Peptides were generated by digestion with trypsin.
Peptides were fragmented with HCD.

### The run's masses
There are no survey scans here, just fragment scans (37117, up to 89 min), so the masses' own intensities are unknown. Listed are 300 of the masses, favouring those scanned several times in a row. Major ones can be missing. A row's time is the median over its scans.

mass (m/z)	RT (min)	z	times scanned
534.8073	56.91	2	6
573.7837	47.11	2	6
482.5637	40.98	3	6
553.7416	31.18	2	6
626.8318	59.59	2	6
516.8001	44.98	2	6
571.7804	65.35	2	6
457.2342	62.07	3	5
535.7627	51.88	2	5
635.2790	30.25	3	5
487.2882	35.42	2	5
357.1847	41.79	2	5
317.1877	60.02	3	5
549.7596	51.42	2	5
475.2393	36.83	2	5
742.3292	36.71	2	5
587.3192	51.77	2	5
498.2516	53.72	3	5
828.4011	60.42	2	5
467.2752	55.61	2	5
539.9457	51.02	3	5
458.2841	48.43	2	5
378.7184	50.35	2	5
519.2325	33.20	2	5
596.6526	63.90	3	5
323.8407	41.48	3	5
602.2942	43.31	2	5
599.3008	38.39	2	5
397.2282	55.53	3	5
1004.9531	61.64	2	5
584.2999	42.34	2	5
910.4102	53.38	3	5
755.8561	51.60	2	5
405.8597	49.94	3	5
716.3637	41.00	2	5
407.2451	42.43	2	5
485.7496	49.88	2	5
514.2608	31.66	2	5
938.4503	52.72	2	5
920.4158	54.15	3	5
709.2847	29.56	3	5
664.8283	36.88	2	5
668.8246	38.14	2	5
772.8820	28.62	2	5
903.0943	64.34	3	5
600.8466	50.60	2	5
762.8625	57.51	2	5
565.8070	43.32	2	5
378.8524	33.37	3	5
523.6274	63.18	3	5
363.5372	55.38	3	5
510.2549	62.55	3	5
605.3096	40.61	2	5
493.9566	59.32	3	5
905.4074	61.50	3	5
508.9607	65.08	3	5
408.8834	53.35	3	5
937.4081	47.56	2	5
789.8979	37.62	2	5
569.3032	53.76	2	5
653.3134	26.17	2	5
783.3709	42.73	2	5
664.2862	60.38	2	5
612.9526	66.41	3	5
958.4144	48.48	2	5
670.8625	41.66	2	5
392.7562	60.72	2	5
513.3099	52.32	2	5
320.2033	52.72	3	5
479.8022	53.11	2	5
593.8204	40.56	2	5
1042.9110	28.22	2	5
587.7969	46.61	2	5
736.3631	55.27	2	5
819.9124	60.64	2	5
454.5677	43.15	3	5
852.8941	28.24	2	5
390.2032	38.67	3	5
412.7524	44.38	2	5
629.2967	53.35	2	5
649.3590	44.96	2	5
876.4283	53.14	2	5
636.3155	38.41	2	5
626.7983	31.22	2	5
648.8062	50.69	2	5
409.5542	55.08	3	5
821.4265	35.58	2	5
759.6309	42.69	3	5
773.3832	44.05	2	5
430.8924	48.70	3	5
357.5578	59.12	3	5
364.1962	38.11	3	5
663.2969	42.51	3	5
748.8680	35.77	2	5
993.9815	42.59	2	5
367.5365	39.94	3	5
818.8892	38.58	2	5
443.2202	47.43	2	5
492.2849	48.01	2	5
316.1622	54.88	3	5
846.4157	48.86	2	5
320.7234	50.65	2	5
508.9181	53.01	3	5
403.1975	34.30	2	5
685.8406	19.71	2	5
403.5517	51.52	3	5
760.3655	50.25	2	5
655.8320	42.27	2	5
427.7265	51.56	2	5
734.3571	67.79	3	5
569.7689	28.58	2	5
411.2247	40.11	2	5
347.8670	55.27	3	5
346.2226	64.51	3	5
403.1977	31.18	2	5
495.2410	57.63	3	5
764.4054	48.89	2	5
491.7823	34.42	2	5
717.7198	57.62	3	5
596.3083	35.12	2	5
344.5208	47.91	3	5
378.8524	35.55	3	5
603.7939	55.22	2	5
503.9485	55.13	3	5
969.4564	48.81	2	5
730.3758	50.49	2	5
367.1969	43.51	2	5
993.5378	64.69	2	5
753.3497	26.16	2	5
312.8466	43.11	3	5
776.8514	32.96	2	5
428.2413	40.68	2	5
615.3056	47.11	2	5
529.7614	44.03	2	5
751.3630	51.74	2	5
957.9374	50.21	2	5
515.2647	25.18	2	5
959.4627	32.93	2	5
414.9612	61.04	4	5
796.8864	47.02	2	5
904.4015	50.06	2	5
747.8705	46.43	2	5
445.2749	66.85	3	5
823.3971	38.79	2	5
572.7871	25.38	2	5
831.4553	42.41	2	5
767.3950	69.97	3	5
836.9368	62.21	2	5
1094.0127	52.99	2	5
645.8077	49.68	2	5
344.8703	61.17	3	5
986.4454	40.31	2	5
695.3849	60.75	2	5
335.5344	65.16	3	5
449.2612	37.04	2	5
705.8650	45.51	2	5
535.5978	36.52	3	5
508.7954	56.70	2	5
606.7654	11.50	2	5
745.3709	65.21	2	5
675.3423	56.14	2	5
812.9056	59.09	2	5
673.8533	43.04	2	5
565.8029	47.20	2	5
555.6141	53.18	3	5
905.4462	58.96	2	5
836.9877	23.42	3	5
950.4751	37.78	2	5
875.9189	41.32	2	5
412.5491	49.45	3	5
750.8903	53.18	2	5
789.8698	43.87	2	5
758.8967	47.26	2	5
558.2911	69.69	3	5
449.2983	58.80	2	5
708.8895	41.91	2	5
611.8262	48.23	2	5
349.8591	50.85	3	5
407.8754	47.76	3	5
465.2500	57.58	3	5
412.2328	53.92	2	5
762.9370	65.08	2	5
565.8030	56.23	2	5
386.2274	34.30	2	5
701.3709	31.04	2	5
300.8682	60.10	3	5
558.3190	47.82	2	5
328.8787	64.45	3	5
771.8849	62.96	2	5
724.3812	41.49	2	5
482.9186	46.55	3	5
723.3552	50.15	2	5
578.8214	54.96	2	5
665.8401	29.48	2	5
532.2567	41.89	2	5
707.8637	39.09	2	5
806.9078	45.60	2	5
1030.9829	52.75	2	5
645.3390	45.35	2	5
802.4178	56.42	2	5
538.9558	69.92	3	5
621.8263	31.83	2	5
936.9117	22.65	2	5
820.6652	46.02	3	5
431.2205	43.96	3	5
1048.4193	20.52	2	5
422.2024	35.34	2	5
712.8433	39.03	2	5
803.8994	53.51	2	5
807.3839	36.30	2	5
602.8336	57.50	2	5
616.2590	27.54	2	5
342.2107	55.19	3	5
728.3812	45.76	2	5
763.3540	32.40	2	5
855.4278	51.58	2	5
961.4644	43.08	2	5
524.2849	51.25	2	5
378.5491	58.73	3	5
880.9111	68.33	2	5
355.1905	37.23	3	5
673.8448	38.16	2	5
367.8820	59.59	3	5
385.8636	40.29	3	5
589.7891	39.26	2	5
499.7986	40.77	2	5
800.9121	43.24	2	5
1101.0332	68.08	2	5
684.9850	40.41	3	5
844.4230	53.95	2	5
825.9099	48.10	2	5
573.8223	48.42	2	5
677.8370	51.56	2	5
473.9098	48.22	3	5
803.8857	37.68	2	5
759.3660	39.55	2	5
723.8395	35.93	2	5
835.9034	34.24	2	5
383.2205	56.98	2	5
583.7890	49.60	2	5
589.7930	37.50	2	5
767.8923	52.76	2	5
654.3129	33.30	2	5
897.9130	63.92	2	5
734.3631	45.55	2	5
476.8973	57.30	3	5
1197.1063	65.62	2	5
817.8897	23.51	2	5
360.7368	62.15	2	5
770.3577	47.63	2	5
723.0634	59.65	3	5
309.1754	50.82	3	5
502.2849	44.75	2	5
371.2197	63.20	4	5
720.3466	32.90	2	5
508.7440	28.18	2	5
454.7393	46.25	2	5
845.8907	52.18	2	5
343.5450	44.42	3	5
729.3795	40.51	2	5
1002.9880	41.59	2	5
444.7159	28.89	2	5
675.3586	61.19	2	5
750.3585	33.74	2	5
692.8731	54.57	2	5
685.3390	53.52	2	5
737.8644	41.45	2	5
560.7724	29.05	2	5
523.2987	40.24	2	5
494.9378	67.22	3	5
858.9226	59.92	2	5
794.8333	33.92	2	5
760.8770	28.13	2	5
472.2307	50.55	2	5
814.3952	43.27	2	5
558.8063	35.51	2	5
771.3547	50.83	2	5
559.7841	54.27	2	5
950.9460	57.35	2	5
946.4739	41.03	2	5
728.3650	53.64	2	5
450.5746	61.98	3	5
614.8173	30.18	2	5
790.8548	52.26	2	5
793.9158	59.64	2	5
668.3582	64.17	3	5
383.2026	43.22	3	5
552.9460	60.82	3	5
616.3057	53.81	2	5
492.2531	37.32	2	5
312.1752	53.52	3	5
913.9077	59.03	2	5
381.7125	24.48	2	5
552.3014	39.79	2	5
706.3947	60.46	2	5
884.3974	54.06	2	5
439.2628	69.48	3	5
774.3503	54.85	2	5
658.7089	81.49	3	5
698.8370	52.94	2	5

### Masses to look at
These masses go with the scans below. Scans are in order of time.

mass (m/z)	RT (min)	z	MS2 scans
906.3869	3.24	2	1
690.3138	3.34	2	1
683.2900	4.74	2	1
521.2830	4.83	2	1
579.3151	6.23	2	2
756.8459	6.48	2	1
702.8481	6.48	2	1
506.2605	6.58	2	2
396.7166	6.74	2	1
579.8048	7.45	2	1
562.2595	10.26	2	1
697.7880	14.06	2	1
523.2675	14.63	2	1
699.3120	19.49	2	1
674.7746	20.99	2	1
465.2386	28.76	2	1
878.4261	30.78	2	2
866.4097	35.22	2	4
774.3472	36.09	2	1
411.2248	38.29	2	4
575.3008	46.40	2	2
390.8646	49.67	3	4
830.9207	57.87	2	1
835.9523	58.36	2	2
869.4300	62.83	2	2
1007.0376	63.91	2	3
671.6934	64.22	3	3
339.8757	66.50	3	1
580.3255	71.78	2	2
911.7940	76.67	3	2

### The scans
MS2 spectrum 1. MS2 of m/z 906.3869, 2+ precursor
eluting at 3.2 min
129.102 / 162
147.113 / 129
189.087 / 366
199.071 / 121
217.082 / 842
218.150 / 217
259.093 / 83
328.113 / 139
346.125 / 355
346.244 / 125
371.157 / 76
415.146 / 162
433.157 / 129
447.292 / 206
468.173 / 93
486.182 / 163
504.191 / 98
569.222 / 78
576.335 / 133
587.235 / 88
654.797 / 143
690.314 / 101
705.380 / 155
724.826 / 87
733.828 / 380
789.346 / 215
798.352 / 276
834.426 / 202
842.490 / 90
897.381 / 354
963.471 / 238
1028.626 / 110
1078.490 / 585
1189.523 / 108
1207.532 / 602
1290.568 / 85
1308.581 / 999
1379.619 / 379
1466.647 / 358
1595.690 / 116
First choice: not identified

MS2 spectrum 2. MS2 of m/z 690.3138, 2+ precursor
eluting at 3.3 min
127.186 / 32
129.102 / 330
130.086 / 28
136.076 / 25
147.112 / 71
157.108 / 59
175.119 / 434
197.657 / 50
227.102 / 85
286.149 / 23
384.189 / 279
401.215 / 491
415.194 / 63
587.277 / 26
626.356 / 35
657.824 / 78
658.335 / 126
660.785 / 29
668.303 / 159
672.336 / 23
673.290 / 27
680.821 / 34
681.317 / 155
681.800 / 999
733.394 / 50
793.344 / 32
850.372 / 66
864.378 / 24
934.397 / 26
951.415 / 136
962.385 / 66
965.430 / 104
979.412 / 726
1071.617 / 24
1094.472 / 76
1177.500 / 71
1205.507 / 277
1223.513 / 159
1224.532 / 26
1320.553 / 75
First choice: REETNYGEPER
Confidence: 0.99
Explained peaks: 136.08 -> immonium Y, 157.11 -> y1-H2O, 175.12 -> y1, 227.10 -> int. EP, 286.15 -> b2, 384.19 -> y3-NH3, 401.22 -> y3, 415.19 -> b3, 587.28 -> y5, 681.32 -> precursor-H2O++, 681.80 -> precursor-NH3++, 793.34 -> b6, 850.37 -> b7, 864.38 -> y7, 951.42 -> a8, 962.39 -> b8-NH3, 965.43 -> y8, 979.41 -> b8, 1094.47 -> y9, 1205.51 -> b10, 1223.51 -> y10

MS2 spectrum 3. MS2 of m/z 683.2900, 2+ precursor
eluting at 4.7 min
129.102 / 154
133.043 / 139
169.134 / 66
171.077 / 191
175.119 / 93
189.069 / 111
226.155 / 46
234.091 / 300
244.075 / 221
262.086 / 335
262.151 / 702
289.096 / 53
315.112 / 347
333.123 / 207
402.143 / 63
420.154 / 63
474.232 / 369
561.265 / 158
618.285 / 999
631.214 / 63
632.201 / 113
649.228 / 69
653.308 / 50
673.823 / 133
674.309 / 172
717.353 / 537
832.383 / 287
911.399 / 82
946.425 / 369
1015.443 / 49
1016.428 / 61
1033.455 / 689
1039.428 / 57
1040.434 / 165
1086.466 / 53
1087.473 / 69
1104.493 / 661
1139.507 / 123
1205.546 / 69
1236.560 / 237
First choice: C[Carbamidomethyl]TASNDVGSPDSR
Confidence: 0.99
Explained peaks: 133.04 -> a1, 175.12 -> y1, 234.09 -> a2, 244.08 -> b2-H2O, 262.09 -> b2, 262.15 -> y2, 315.11 -> b3-H2O, 333.12 -> b3, 402.14 -> b4-H2O, 420.15 -> b4, 474.23 -> y4, 561.27 -> y5, 618.29 -> y6, 631.21 -> b6-H2O, 632.20 -> b6-NH3, 649.23 -> b6, 717.35 -> y7, 832.38 -> y8, 946.43 -> y9, 1015.44 -> y10-H2O, 1016.43 -> y10-NH3, 1033.46 -> y10, 1087.47 -> y11-NH3, 1104.49 -> y11, 1205.55 -> y12

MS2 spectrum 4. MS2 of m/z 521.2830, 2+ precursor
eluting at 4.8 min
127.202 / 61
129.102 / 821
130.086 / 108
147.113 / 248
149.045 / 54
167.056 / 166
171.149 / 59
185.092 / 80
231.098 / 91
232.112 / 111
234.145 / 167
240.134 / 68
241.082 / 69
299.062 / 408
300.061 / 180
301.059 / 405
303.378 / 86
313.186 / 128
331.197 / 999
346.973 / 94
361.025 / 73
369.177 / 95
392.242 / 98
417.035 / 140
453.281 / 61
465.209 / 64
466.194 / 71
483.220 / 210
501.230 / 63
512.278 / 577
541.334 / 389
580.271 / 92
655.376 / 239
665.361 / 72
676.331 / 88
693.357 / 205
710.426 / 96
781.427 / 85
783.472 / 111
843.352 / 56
First choice: EEKNPLPSK
Confidence: 0.99
Explained peaks: 129.10 -> y1-H2O, 130.09 -> y1-NH3, 147.11 -> y1, 185.09 -> int. PS, 231.10 -> a2, 234.15 -> y2, 241.08 -> b2-H2O, 313.19 -> y3-H2O, 331.20 -> y3, 369.18 -> b3-H2O, 392.24 -> y7++, 453.28 -> int. KNPL, 483.22 -> b4-H2O, 501.23 -> b4, 512.28 -> precursor-H2O++, 541.33 -> y5, 580.27 -> b5-H2O, 655.38 -> y6, 693.36 -> b6-H2O, 783.47 -> y7

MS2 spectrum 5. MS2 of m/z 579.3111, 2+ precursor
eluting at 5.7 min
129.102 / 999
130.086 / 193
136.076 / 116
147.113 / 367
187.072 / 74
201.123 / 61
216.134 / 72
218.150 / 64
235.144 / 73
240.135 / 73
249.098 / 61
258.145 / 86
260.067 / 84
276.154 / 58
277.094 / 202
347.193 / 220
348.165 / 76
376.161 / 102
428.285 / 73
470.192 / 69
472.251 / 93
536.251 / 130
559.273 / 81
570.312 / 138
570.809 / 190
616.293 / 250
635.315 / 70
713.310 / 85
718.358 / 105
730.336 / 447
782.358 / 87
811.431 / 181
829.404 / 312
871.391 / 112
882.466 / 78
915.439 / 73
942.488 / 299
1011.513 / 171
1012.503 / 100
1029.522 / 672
First choice: KSLVNGPDAEK
Confidence: 0.99
Explained peaks: 129.10 -> y1-H2O, 130.09 -> y1-NH3, 147.11 -> y1, 187.07 -> int. DA, 201.12 -> int. SL, 216.13 -> b2, 258.15 -> y2-H2O, 276.15 -> y2, 347.19 -> y3, 428.29 -> b4, 559.27 -> y5, 570.31 -> precursor-H2O++, 570.81 -> precursor-H2O++ isotope, 616.29 -> y6, 713.31 -> y7-NH3, 730.34 -> y7, 811.43 -> b8, 829.40 -> y8, 882.47 -> b9, 942.49 -> y9, 1011.51 -> b10, 1012.50 -> y10-NH3, 1029.52 -> y10

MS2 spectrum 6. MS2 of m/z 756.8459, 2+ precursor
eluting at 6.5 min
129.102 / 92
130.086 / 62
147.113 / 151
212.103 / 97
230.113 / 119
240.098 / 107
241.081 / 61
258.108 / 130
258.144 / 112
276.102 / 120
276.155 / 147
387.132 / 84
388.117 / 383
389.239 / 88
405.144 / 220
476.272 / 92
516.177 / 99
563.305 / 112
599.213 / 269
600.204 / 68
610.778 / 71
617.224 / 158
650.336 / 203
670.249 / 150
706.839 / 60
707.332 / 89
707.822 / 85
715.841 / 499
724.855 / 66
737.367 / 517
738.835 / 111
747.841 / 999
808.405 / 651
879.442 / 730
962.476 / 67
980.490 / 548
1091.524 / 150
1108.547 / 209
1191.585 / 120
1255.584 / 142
First choice: QM[Oxidation]EADPM[Oxidation]FRVEK
Confidence: 0.65
Explained peaks: 129.10 -> y1-H2O, 130.09 -> y1-NH3, 147.11 -> y1, 212.10 -> b2-CH4SO, 258.14 -> y2-H2O, 276.10 -> b2, 276.16 -> y2, 387.13 -> b3-H2O, 388.12 -> b3-NH3, 405.14 -> b3, 670.25 -> b6-H2O, 747.84 -> precursor-H2O++, 808.41 -> y6-NH3, 1091.52 -> y9-NH3, 1108.55 -> y9

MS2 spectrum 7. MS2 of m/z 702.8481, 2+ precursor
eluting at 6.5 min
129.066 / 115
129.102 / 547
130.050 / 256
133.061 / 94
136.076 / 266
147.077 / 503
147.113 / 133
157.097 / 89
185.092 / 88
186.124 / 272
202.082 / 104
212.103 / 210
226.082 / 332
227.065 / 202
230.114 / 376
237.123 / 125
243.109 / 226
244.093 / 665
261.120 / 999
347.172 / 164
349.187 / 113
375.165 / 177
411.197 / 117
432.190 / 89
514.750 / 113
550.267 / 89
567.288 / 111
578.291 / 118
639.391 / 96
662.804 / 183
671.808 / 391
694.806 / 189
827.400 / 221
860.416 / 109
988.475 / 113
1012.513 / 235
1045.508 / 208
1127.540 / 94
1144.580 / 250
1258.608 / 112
First choice: GATYGKPANQGVNQ
Confidence: 0.99
Explained peaks: 129.07 -> b2, 129.10 -> int. GV-CO, 130.05 -> y1-NH3, 136.08 -> immonium Y, 147.08 -> y1, 157.10 -> int. GV, 186.12 -> int. GK, 212.10 -> b3-H2O, 230.11 -> b3, 243.11 -> y2-H2O, 244.09 -> y2-NH3, 261.12 -> y2, 349.19 -> int. YGK, 375.17 -> b4-H2O, 411.20 -> int. PANQ, 432.19 -> b5-H2O, 514.75 -> b11-NH3++, 567.29 -> int. PANQGV, 578.29 -> b6, 827.40 -> y8, 860.42 -> b9, 988.48 -> b10, 1012.51 -> y10, 1045.51 -> b11, 1127.54 -> b12-NH3, 1144.58 -> b12, 1258.61 -> b13

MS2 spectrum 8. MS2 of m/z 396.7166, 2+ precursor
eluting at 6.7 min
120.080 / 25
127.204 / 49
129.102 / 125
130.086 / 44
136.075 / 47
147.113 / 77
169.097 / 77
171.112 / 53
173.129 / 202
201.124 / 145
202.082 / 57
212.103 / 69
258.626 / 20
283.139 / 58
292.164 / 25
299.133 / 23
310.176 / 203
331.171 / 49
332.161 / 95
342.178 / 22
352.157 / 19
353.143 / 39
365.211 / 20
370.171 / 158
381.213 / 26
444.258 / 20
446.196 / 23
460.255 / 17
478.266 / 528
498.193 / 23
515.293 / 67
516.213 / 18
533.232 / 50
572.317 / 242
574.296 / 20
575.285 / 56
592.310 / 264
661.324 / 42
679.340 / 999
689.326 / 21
First choice: ISNPAYK
Confidence: 0.99
Explained peaks: 129.10 -> y1-H2O, 130.09 -> y1-NH3, 136.08 -> immonium Y, 147.11 -> y1, 169.10 -> int. PA, 173.13 -> a2, 201.12 -> b2, 202.08 -> int. SN, 212.10 -> int. NP, 283.14 -> int. NPA, 292.16 -> y2-H2O, 299.13 -> int. SNP, 310.18 -> y2, 331.17 -> y6-H2O++, 332.16 -> int. PAY, 370.17 -> int. SNPA, 381.21 -> y3, 460.26 -> y4-H2O, 478.27 -> y4, 575.29 -> y5-NH3, 592.31 -> y5, 661.32 -> y6-H2O, 679.34 -> y6

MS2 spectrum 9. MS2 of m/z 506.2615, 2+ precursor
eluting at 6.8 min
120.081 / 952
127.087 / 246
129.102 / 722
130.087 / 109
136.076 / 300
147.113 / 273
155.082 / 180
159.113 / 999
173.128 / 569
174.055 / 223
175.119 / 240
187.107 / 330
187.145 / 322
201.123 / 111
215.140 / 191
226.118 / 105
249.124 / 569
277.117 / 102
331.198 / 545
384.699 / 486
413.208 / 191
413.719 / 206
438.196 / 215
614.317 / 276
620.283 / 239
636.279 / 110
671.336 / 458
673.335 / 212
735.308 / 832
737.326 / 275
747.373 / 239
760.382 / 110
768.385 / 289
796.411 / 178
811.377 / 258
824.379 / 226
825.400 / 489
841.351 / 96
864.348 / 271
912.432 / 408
First choice: VSGPGPADPSK
Confidence: 0.99
Explained peaks: 129.10 -> y1-H2O, 130.09 -> y1-NH3, 147.11 -> y1, 159.11 -> a2, 187.11 -> b2, 226.12 -> b3-H2O, 331.20 -> y3, 384.70 -> y8++, 413.21 -> y9++, 438.20 -> int. PGPAD, 614.32 -> y6, 671.34 -> y7, 768.39 -> y8, 825.40 -> y9, 912.43 -> y10

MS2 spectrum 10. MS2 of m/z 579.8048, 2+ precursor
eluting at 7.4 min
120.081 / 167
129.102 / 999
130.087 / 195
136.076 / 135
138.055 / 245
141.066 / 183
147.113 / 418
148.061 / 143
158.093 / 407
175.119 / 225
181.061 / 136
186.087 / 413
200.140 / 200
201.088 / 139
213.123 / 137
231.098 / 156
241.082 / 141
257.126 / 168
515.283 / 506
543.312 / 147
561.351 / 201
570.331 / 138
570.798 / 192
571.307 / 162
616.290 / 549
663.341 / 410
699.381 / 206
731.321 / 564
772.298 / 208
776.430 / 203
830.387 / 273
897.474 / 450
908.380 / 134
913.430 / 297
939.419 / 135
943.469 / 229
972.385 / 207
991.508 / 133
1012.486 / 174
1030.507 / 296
Against scan 5, the neutral mass is about 0.99 Da heavier. Shared peaks include that scan's y1 and y6. Shifted by that mass: that scan's b10 to 1012.49, y7 to 731.32, y8 to 830.39, y9 to 943.47, y10 to 1030.51.
First choice: KSLVN[Deamidated]GPDAEK
Confidence: 0.99
Explained peaks: 129.10 -> y1-H2O, 130.09 -> y1-NH3, 147.11 -> y1, 543.31 -> b5, 570.80 -> precursor-H2O++, 616.29 -> y6, 731.32 -> y7, 830.39 -> y8, 943.47 -> y9, 1012.49 -> b10, 1030.51 -> y10

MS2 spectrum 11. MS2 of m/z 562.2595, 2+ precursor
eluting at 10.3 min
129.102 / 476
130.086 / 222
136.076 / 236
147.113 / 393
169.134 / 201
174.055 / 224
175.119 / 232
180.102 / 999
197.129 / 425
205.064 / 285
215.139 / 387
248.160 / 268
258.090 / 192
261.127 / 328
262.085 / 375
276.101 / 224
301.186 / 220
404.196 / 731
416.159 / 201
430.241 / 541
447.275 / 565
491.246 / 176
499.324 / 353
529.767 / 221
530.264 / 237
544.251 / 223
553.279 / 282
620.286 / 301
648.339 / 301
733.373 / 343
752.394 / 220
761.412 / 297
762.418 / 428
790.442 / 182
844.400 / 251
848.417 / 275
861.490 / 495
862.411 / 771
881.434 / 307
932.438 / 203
First choice: M[Oxidation]GASM[Oxidation]DPAALK
Confidence: 0.90
Explained peaks: 129.10 -> y1-H2O, 130.09 -> y1-NH3, 147.11 -> y1, 205.06 -> b2, 258.09 -> b3-H2O, 276.10 -> b3, 499.32 -> y5, 530.26 -> precursor-CH4SO++, 848.42 -> y8

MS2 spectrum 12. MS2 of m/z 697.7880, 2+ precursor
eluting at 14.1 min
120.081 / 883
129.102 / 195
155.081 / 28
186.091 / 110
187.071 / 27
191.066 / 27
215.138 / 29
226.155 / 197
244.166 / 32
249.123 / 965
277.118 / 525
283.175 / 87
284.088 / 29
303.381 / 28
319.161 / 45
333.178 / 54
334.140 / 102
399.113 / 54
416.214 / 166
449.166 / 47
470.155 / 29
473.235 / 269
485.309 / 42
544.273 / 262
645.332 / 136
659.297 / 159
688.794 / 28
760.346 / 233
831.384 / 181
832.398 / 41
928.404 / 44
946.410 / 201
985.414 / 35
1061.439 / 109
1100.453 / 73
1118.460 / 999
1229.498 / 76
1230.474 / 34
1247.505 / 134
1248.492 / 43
First choice: FEGDDATDAGPKGD
Confidence: 0.99
Explained peaks: 120.08 -> immonium F, 155.08 -> int. GP, 187.07 -> int. EG, 191.07 -> y2, 226.16 -> int. PK, 249.12 -> a2, 277.12 -> b2, 283.18 -> int. GPK, 319.16 -> y3, 334.14 -> b3, 416.21 -> y4, 449.17 -> b4, 473.24 -> y5, 544.27 -> y6, 659.30 -> y7, 760.35 -> y8, 831.38 -> y9, 928.40 -> y10-H2O, 946.41 -> y10, 1061.44 -> y11, 1100.45 -> y12-H2O, 1118.46 -> y12, 1229.50 -> y13-H2O, 1230.47 -> y13-NH3, 1247.51 -> y13

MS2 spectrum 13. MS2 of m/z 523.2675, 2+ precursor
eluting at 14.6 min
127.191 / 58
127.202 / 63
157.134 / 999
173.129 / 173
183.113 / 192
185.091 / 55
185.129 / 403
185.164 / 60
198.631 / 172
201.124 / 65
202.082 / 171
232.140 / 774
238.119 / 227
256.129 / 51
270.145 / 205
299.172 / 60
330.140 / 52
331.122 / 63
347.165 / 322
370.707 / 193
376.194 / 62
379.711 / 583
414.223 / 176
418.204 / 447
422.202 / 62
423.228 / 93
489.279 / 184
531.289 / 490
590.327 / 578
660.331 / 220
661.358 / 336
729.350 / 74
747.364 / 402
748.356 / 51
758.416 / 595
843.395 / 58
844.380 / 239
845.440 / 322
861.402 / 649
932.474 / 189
First choice: ALNSELAN[Deamidated]GR
Confidence: 0.99
Explained peaks: 157.13 -> a2, 185.13 -> b2, 202.08 -> int. NS, 232.14 -> y2, 299.17 -> b3, 330.14 -> y3-NH3, 331.12 -> int. NSE, 347.17 -> y3, 418.20 -> y4, 422.20 -> y8-H2O++, 531.29 -> y5, 660.33 -> y6, 729.35 -> y7-H2O, 747.36 -> y7, 843.40 -> y8-H2O, 844.38 -> y8-NH3, 861.40 -> y8

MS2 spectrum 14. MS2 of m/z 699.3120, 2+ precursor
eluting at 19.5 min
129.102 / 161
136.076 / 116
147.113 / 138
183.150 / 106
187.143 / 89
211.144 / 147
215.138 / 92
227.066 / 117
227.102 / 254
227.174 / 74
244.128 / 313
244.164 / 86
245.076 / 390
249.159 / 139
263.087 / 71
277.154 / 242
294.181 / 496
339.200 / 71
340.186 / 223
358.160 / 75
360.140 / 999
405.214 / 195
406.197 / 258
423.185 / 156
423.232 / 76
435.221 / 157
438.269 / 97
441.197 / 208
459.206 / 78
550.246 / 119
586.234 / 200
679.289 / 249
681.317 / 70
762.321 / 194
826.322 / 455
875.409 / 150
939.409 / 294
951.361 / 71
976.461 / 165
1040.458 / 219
First choice: EDLTLM[Oxidation]EDSNSK
Confidence: 0.99
Explained peaks: 129.10 -> y1-H2O, 147.11 -> y1, 227.07 -> b2-H2O, 245.08 -> b2, 358.16 -> b3, 435.22 -> y4, 441.20 -> b4-H2O, 459.21 -> b4, 550.25 -> y5, 679.29 -> y6, 762.32 -> y7-CH4SO, 826.32 -> y7, 875.41 -> y8-CH4SO, 939.41 -> y8, 976.46 -> y9-CH4SO, 1040.46 -> y9

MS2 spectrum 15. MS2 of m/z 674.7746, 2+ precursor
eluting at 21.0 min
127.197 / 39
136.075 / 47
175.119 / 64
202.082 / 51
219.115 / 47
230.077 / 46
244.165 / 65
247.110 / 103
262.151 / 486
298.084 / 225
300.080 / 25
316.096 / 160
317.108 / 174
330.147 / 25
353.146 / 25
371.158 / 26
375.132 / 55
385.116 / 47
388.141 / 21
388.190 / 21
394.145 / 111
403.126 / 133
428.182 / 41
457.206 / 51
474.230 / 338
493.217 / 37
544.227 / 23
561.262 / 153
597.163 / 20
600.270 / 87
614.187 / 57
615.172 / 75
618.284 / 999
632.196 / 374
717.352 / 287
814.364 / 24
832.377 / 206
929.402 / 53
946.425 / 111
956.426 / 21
Compared with scan 3, the neutral mass is about 17.03 Da lighter. The peaks in common include that scan's y1, y2, y4, y5, y6, y7, y8 and y9. Moved by the same mass: scan 3's b3 to 316.10, b4 to 403.13, b6 to 632.20.
First choice: C[Pyro-carbamidomethyl]TASNDVGSPDSR
Confidence: 0.70
Explained peaks: 175.12 -> y1, 202.08 -> int. SN, 230.08 -> int. ND, 262.15 -> y2, 298.08 -> b3-H2O, 316.10 -> b3, 317.11 -> int. SND, 375.13 -> a4, 385.12 -> b4-H2O, 403.13 -> b4, 457.21 -> y4-NH3, 474.23 -> y4, 561.26 -> y5, 600.27 -> y6-H2O, 614.19 -> b6-H2O, 615.17 -> b6-NH3, 618.28 -> y6, 632.20 -> b6, 717.35 -> y7, 814.36 -> y8-H2O, 832.38 -> y8, 929.40 -> y9-NH3, 946.43 -> y9

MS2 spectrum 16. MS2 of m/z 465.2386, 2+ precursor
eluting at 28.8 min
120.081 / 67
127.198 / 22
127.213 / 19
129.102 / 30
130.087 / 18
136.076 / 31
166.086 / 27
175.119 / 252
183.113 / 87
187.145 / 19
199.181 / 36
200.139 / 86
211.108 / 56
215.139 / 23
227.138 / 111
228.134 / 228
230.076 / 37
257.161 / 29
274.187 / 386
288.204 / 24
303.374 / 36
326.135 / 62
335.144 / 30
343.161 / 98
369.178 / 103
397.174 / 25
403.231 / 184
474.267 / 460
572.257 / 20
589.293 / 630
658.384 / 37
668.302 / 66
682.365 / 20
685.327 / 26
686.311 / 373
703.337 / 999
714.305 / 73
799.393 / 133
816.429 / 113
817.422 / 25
First choice: [Acetyl]-ALNDAEVR
Confidence: 0.99
Explained peaks: 175.12 -> y1, 200.14 -> int. LN-CO, 227.14 -> b2, 228.13 -> int. LN, 230.08 -> int. ND, 257.16 -> y2-NH3, 274.19 -> y2, 343.16 -> int. LND, 403.23 -> y3, 474.27 -> y4, 589.29 -> y5, 685.33 -> y6-H2O, 686.31 -> y6-NH3, 703.34 -> y6, 799.39 -> y7-NH3

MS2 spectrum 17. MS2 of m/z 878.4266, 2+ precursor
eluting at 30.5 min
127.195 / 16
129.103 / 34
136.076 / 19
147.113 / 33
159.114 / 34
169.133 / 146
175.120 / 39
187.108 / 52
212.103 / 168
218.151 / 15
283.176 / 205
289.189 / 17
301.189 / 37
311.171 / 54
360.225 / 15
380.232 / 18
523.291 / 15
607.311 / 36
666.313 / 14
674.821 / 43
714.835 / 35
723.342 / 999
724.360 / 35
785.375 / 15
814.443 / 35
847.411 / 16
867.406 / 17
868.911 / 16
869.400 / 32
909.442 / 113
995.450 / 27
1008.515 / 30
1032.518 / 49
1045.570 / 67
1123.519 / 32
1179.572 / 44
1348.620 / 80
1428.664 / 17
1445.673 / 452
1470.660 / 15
First choice: GGPVPPQQQSNETFNR
Confidence: 0.99
Explained peaks: 175.12 -> y1, 212.10 -> b3, 283.18 -> a4, 311.17 -> b4, 666.31 -> y5, 674.82 -> y11++, 714.84 -> y12-NH3++, 723.34 -> y12++, 867.41 -> y7, 995.45 -> y8, 1123.52 -> y9, 1348.62 -> y11, 1428.66 -> y12-NH3, 1445.67 -> y12

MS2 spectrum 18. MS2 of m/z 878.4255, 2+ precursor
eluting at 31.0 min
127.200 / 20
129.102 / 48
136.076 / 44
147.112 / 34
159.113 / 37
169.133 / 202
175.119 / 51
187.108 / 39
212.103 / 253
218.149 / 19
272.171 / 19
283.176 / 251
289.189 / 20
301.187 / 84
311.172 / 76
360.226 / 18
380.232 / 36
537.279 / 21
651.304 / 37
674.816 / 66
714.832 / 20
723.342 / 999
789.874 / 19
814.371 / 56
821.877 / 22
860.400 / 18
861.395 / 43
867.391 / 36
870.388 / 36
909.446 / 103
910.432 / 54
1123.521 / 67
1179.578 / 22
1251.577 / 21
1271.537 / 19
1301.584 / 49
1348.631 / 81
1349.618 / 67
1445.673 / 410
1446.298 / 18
The same precursor as scan 17 and at about the same time. Shared peaks include scan 17's b4, y1, y7, y9, y11, y11++, y12 and y12++.
First choice: GGPVPPQQQSNETFNR
Confidence: 0.99
Explained peaks: 175.12 -> y1, 212.10 -> b3, 283.18 -> a4, 311.17 -> b4, 537.28 -> y4, 674.82 -> y11++, 714.83 -> y12-NH3++, 723.34 -> y12++, 867.39 -> y7, 1123.52 -> y9, 1251.58 -> y10, 1348.63 -> y11, 1445.67 -> y12

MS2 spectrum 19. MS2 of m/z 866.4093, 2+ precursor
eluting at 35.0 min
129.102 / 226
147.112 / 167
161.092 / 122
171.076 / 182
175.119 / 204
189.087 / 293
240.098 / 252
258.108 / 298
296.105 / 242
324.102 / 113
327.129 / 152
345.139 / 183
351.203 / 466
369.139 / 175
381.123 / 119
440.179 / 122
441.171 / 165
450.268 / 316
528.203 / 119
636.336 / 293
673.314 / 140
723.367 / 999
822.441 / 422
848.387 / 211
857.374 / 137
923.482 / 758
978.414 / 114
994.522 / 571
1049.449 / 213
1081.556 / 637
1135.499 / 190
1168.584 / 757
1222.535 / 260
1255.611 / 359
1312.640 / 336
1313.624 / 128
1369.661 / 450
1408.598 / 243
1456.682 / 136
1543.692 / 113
First choice: STSSGGSSSATVSGEVGFK
Confidence: 0.99
Explained peaks: 129.10 -> y1-H2O, 147.11 -> y1, 161.09 -> a2, 171.08 -> b2-H2O, 189.09 -> b2, 258.11 -> b3-H2O, 345.14 -> b4-H2O, 351.20 -> y3, 450.27 -> y4, 636.34 -> y6, 723.37 -> y7, 822.44 -> y8, 923.48 -> y9, 994.52 -> y10, 1081.56 -> y11, 1135.50 -> b14-H2O, 1168.58 -> y12, 1255.61 -> y13, 1312.64 -> y14, 1369.66 -> y15, 1456.68 -> y16

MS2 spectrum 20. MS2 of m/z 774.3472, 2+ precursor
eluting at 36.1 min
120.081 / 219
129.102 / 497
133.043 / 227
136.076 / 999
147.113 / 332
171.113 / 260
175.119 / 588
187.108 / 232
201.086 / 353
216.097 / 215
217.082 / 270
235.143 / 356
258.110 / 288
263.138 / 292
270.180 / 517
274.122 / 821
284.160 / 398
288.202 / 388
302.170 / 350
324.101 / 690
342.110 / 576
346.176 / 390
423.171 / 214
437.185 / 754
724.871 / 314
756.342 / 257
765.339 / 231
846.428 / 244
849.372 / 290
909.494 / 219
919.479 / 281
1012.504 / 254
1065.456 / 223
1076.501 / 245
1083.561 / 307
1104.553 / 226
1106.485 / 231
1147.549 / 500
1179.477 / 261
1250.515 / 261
First choice: unknown

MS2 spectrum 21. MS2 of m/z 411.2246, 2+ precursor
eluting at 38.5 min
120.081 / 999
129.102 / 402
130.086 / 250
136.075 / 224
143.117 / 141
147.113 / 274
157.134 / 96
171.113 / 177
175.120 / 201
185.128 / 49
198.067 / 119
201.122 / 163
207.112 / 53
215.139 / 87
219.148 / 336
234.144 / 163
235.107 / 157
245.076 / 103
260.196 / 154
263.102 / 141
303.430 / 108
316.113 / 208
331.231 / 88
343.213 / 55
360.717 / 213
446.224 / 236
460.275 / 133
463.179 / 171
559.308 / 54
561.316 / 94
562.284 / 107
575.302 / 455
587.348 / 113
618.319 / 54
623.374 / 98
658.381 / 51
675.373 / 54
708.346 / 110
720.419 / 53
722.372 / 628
First choice: VFDEAIK
Confidence: 0.99
Explained peaks: 120.08 -> immonium F, 129.10 -> y1-H2O, 130.09 -> y1-NH3, 147.11 -> y1, 157.13 -> int. AI-CO, 185.13 -> int. AI, 219.15 -> a2, 235.11 -> int. FD-CO, 245.08 -> int. DE, 260.20 -> y2, 263.10 -> int. FD, 316.11 -> int. DEA, 331.23 -> y3, 460.28 -> y4, 463.18 -> int. FDEA, 575.30 -> y5, 722.37 -> y6

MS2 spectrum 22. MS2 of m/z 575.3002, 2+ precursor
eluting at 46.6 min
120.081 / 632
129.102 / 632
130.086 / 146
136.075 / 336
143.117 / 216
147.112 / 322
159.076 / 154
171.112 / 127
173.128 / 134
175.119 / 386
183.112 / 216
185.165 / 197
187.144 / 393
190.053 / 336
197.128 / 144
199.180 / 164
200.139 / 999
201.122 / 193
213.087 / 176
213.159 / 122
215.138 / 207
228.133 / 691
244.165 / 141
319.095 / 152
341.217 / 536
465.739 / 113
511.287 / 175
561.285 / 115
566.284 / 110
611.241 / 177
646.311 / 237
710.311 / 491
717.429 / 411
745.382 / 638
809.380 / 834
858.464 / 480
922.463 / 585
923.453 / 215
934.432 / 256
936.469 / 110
First choice: NLIVVM[Oxidation]SSDR
Confidence: 0.99
Explained peaks: 175.12 -> y1, 200.14 -> a2, 228.13 -> b2, 341.22 -> b3, 611.24 -> y5, 646.31 -> y6-CH4SO, 710.31 -> y6, 745.38 -> y7-CH4SO, 809.38 -> y7, 858.46 -> y8-CH4SO, 922.46 -> y8

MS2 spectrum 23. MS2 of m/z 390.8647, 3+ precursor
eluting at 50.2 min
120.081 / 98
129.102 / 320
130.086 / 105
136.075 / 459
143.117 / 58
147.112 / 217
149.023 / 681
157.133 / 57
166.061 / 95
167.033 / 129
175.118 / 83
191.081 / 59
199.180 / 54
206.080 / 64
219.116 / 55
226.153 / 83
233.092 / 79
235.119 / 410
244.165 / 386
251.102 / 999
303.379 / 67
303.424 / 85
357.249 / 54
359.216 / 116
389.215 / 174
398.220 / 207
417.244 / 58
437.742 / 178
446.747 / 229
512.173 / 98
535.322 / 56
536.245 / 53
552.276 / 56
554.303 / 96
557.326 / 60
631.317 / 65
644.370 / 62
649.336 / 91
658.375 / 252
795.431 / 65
First choice: DYPHTAELPK
Confidence: 0.99
Explained peaks: 129.10 -> y1-H2O, 130.09 -> y1-NH3, 136.08 -> immonium Y, 147.11 -> y1, 226.15 -> y2-H2O, 235.12 -> int. PH, 244.17 -> y2, 251.10 -> a2, 357.25 -> y3, 389.22 -> y7-H2O++, 398.22 -> y7++, 437.74 -> y8-H2O++, 446.75 -> y8++, 536.25 -> int. PHTAE, 557.33 -> y5, 658.38 -> y6, 795.43 -> y7

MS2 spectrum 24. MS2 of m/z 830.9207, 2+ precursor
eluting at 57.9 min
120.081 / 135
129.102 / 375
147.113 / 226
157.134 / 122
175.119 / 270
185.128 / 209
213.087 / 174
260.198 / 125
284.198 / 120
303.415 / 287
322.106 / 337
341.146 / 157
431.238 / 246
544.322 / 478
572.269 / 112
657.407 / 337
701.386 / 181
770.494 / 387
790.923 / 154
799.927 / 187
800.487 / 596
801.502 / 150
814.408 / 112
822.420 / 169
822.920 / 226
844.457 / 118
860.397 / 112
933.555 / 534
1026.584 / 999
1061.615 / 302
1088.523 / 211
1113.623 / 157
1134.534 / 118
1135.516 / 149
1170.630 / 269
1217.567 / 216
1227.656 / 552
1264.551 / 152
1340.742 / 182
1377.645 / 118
First choice: GDSPDQQYLILNAAR
Confidence: 0.99
Explained peaks: 175.12 -> y1, 341.15 -> int. PDQ, 431.24 -> y4, 544.32 -> y5, 657.41 -> y6, 701.39 -> y12++, 770.49 -> y7, 933.56 -> y8, 1061.62 -> y9

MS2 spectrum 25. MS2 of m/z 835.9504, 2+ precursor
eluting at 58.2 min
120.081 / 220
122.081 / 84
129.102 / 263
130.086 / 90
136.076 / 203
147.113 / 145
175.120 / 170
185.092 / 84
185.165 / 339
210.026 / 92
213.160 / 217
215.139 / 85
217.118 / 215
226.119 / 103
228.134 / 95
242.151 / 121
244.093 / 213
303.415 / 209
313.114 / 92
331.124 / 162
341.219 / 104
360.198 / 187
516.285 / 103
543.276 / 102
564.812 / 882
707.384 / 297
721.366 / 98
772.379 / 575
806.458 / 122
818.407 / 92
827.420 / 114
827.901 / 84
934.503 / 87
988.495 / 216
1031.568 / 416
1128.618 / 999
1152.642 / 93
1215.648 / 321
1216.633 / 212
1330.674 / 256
First choice: VIQDSPPQVSFIGQR
Confidence: 0.99
Explained peaks: 120.08 -> immonium F, 175.12 -> y1, 185.09 -> int. SP, 185.17 -> a2, 213.16 -> b2, 226.12 -> int. PQ, 228.13 -> int. QV, 242.15 -> int. IQ, 244.09 -> int. QD, 313.11 -> int. QDS-H2O, 331.12 -> int. QDS, 341.22 -> b3, 360.20 -> y3, 516.29 -> y9++, 543.28 -> b5, 564.81 -> y10++, 707.38 -> y6, 806.46 -> y7, 934.50 -> y8, 1031.57 -> y9, 1128.62 -> y10, 1215.65 -> y11, 1330.67 -> y12

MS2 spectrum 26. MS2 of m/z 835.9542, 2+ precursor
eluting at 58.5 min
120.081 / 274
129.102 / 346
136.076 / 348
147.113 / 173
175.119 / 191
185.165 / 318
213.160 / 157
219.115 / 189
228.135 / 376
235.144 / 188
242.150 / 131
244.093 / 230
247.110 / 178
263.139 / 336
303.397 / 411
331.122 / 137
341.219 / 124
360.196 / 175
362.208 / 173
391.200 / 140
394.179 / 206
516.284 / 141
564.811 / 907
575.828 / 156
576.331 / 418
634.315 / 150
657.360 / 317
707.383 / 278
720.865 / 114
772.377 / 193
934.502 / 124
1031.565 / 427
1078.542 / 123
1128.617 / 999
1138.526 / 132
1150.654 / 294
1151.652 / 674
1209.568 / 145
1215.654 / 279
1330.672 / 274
Same precursor as scan 25 and at about the same time. Recurring here: that scan's y6, y8, y9, y9++, y10, y10++, y11 and y12.
First choice: VIQDSPPQVSFIGQR
Confidence: 0.90
Explained peaks: 120.08 -> immonium F, 175.12 -> y1, 185.17 -> a2, 213.16 -> b2, 228.14 -> int. QV, 242.15 -> int. IQ, 244.09 -> int. QD, 331.12 -> int. QDS, 341.22 -> b3, 360.20 -> y3, 516.28 -> y9++, 564.81 -> y10++, 707.38 -> y6, 720.87 -> y13-H2O++, 934.50 -> y8, 1031.57 -> y9, 1128.62 -> y10, 1215.65 -> y11, 1330.67 -> y12

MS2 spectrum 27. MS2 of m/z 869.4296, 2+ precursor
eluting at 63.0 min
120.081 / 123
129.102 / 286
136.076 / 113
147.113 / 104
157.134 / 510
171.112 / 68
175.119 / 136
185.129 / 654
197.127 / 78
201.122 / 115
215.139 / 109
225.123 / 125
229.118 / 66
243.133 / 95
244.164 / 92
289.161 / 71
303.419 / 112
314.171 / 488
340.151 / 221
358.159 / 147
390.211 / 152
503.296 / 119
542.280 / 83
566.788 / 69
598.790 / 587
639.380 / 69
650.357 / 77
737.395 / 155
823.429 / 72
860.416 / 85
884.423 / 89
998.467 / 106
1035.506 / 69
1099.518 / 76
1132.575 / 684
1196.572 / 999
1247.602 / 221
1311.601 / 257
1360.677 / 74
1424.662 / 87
First choice: AIELDPTNM[Oxidation]SFLTNR
Confidence: 0.99
Explained peaks: 120.08 -> immonium F, 157.13 -> a2, 175.12 -> y1, 185.13 -> b2, 197.13 -> int. LT-H2O, 201.12 -> int. LD-CO, 215.14 -> int. LT, 225.12 -> int. IE-H2O, 229.12 -> int. LD, 243.13 -> int. IE, 289.16 -> y2, 314.17 -> b3, 340.15 -> int. ELD-H2O, 358.16 -> int. ELD, 390.21 -> y3, 503.30 -> y4, 542.28 -> b5, 566.79 -> y10-CH4SO++, 598.79 -> y10++, 650.36 -> y5, 737.40 -> y6, 860.42 -> precursor-H2O++, 884.42 -> y7, 998.47 -> y8, 1099.52 -> y9, 1132.58 -> y10-CH4SO, 1196.57 -> y10, 1247.60 -> y11-CH4SO, 1311.60 -> y11, 1360.68 -> y12-CH4SO, 1424.66 -> y12

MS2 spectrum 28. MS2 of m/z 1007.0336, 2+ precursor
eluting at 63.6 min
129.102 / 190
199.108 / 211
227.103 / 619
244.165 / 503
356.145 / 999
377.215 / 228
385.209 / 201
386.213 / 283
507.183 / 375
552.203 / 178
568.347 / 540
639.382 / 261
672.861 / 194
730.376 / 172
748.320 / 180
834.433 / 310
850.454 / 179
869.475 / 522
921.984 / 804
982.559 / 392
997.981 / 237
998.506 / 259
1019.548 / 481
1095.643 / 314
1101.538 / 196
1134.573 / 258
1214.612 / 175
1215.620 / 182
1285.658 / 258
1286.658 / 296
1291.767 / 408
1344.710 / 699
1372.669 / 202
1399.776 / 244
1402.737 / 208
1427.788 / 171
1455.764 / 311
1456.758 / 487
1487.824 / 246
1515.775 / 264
First choice: VVDALGNPIDGKGTLADTTR
Confidence: 0.90
Explained peaks: 377.22 -> y3, 385.21 -> b4, 672.86 -> y13++, 834.43 -> y8, 850.45 -> y17++, 1019.55 -> y10, 1134.57 -> y11, 1344.71 -> y13, 1515.78 -> y15

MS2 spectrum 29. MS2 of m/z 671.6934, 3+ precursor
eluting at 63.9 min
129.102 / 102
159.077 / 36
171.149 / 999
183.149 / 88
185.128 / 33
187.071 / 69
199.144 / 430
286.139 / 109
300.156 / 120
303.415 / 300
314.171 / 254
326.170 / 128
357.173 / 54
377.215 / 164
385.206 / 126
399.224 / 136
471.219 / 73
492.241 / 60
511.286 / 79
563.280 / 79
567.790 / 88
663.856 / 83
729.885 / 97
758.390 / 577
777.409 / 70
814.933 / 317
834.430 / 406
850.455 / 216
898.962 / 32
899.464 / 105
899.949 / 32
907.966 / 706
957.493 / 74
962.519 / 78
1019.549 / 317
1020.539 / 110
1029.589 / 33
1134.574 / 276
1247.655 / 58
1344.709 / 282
The same neutral mass as scan 28, at another charge and at about the same time. Shared peaks include scan 28's b4, y3, y8, y10, y11, y13 and y17++.
First choice: VVDALGNPIDGKGTLADTTR
Confidence: 0.99
Explained peaks: 159.08 -> int. GT, 171.15 -> a2, 185.13 -> int. AL, 187.07 -> int. DA, 199.14 -> b2, 286.14 -> int. VDA, 300.16 -> int. DAL, 314.17 -> b3, 326.17 -> int. PID, 357.17 -> int. DALG, 377.22 -> y3, 385.21 -> b4, 399.22 -> int. VDAL, 492.24 -> y4, 511.29 -> int. PIDGK, 563.28 -> y5, 567.79 -> y11++, 663.86 -> y13-H2O++, 729.89 -> y14++, 758.39 -> y15++, 777.41 -> y7, 814.93 -> y16++, 834.43 -> y8, 850.46 -> y17++, 898.96 -> y18-H2O++, 907.97 -> y18++, 957.49 -> y19++, 962.52 -> y9, 1019.55 -> y10, 1134.57 -> y11, 1247.66 -> y12, 1344.71 -> y13

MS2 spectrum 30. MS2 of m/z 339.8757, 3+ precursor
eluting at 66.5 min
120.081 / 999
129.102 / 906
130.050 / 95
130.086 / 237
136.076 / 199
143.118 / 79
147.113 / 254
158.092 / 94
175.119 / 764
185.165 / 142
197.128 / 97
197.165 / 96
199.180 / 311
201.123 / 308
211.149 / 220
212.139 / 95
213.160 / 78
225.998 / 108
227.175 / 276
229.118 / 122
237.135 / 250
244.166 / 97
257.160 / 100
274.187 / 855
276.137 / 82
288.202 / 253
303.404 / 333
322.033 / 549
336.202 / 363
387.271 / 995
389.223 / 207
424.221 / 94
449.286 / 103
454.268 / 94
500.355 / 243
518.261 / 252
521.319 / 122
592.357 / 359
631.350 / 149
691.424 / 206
First choice: KM[Oxidation]IELLVR
Confidence: 0.99
Explained peaks: 158.09 -> y1-NH3, 175.12 -> y1, 212.14 -> b2-CH4SO, 257.16 -> y2-NH3, 274.19 -> y2, 276.14 -> b2, 387.27 -> y3, 389.22 -> b3, 454.27 -> b4-CH4SO, 500.36 -> y4, 518.26 -> b4, 631.35 -> b5

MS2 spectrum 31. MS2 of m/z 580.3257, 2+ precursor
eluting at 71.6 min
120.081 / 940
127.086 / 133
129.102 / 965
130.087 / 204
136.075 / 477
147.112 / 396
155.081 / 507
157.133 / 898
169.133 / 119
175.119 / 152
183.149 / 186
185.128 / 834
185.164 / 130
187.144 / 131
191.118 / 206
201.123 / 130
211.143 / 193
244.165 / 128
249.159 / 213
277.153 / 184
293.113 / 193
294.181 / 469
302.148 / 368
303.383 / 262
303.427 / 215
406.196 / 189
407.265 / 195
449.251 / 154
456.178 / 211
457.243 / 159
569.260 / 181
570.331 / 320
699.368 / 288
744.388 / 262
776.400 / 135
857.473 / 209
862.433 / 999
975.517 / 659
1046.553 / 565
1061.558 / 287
First choice: IAIYEYLFK
Confidence: 0.99
Explained peaks: 120.08 -> immonium F, 129.10 -> y1-H2O, 130.09 -> y1-NH3, 136.08 -> immonium Y, 147.11 -> y1, 157.13 -> a2, 185.13 -> b2, 277.15 -> y2-NH3, 293.11 -> int. YE, 294.18 -> y2, 406.20 -> int. IYE, 407.27 -> y3, 456.18 -> int. YEY, 569.26 -> int. IYEY, 570.33 -> y4, 699.37 -> y5, 862.43 -> y6, 975.52 -> y7, 1046.55 -> y8

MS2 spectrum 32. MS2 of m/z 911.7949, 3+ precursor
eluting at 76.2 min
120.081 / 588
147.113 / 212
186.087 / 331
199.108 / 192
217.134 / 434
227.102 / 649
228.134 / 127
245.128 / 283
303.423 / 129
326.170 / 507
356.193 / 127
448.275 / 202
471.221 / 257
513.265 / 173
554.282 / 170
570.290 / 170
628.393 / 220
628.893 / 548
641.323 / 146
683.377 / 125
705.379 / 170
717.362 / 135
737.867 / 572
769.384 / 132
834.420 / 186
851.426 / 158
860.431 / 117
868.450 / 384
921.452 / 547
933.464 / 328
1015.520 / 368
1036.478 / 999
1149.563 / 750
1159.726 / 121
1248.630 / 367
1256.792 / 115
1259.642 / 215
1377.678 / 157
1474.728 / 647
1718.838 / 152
First choice: GQLDVQQVFPFPEVLDSEQESTLK
Confidence: 0.99
Explained peaks: 120.08 -> immonium F, 147.11 -> y1, 186.09 -> b2, 199.11 -> int. PE-CO, 217.13 -> int. FP-CO, 227.10 -> int. PE, 228.13 -> int. VQ, 245.13 -> int. FP, 326.17 -> int. PEV, 356.19 -> int. VQQ, 448.28 -> y4, 471.22 -> int. DVQQ, 513.27 -> b5, 554.28 -> int. PEVLD, 570.29 -> int. PFPEV, 641.32 -> b6, 683.38 -> int. PFPEVL, 705.38 -> y6, 737.87 -> y13++, 769.38 -> b7, 834.42 -> y7, 851.43 -> b8-NH3, 868.45 -> b8, 921.45 -> y8, 933.46 -> y16++, 1015.52 -> b9, 1036.48 -> y9, 1149.56 -> y10, 1248.63 -> y11, 1259.64 -> b11, 1377.68 -> y12, 1474.73 -> y13, 1718.84 -> y15

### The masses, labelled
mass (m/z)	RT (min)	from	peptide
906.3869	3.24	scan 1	no label
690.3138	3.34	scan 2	REETNYGEPER
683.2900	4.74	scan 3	C[Carbamidomethyl]TASNDVGSPDSR
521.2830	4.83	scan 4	EEKNPLPSK
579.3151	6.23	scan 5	KSLVNGPDAEK
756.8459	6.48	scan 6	QM[Oxidation]EADPM[Oxidation]FRVEK (uncertain)
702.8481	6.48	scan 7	GATYGKPANQGVNQ
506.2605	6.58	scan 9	VSGPGPADPSK
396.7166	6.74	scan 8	ISNPAYK
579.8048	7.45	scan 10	KSLVN[Deamidated]GPDAEK
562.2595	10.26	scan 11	M[Oxidation]GASM[Oxidation]DPAALK
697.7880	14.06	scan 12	FEGDDATDAGPKGD
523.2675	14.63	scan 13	ALNSELAN[Deamidated]GR
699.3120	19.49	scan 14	EDLTLM[Oxidation]EDSNSK
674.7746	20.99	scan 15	C[Pyro-carbamidomethyl]TASNDVGSPDSR (uncertain)
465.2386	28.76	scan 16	[Acetyl]-ALNDAEVR
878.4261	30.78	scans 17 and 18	GGPVPPQQQSNETFNR
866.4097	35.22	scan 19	STSSGGSSSATVSGEVGFK
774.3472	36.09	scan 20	no label
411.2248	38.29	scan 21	VFDEAIK
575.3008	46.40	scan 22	NLIVVM[Oxidation]SSDR
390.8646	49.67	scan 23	DYPHTAELPK
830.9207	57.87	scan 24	GDSPDQQYLILNAAR
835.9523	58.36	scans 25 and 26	VIQDSPPQVSFIGQR
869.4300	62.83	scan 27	AIELDPTNM[Oxidation]SFLTNR
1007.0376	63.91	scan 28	VVDALGNPIDGKGTLADTTR
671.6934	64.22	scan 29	VVDALGNPIDGKGTLADTTR
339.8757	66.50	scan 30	KM[Oxidation]IELLVR
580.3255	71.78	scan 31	IAIYEYLFK
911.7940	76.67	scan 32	GQLDVQQVFPFPEVLDSEQESTLK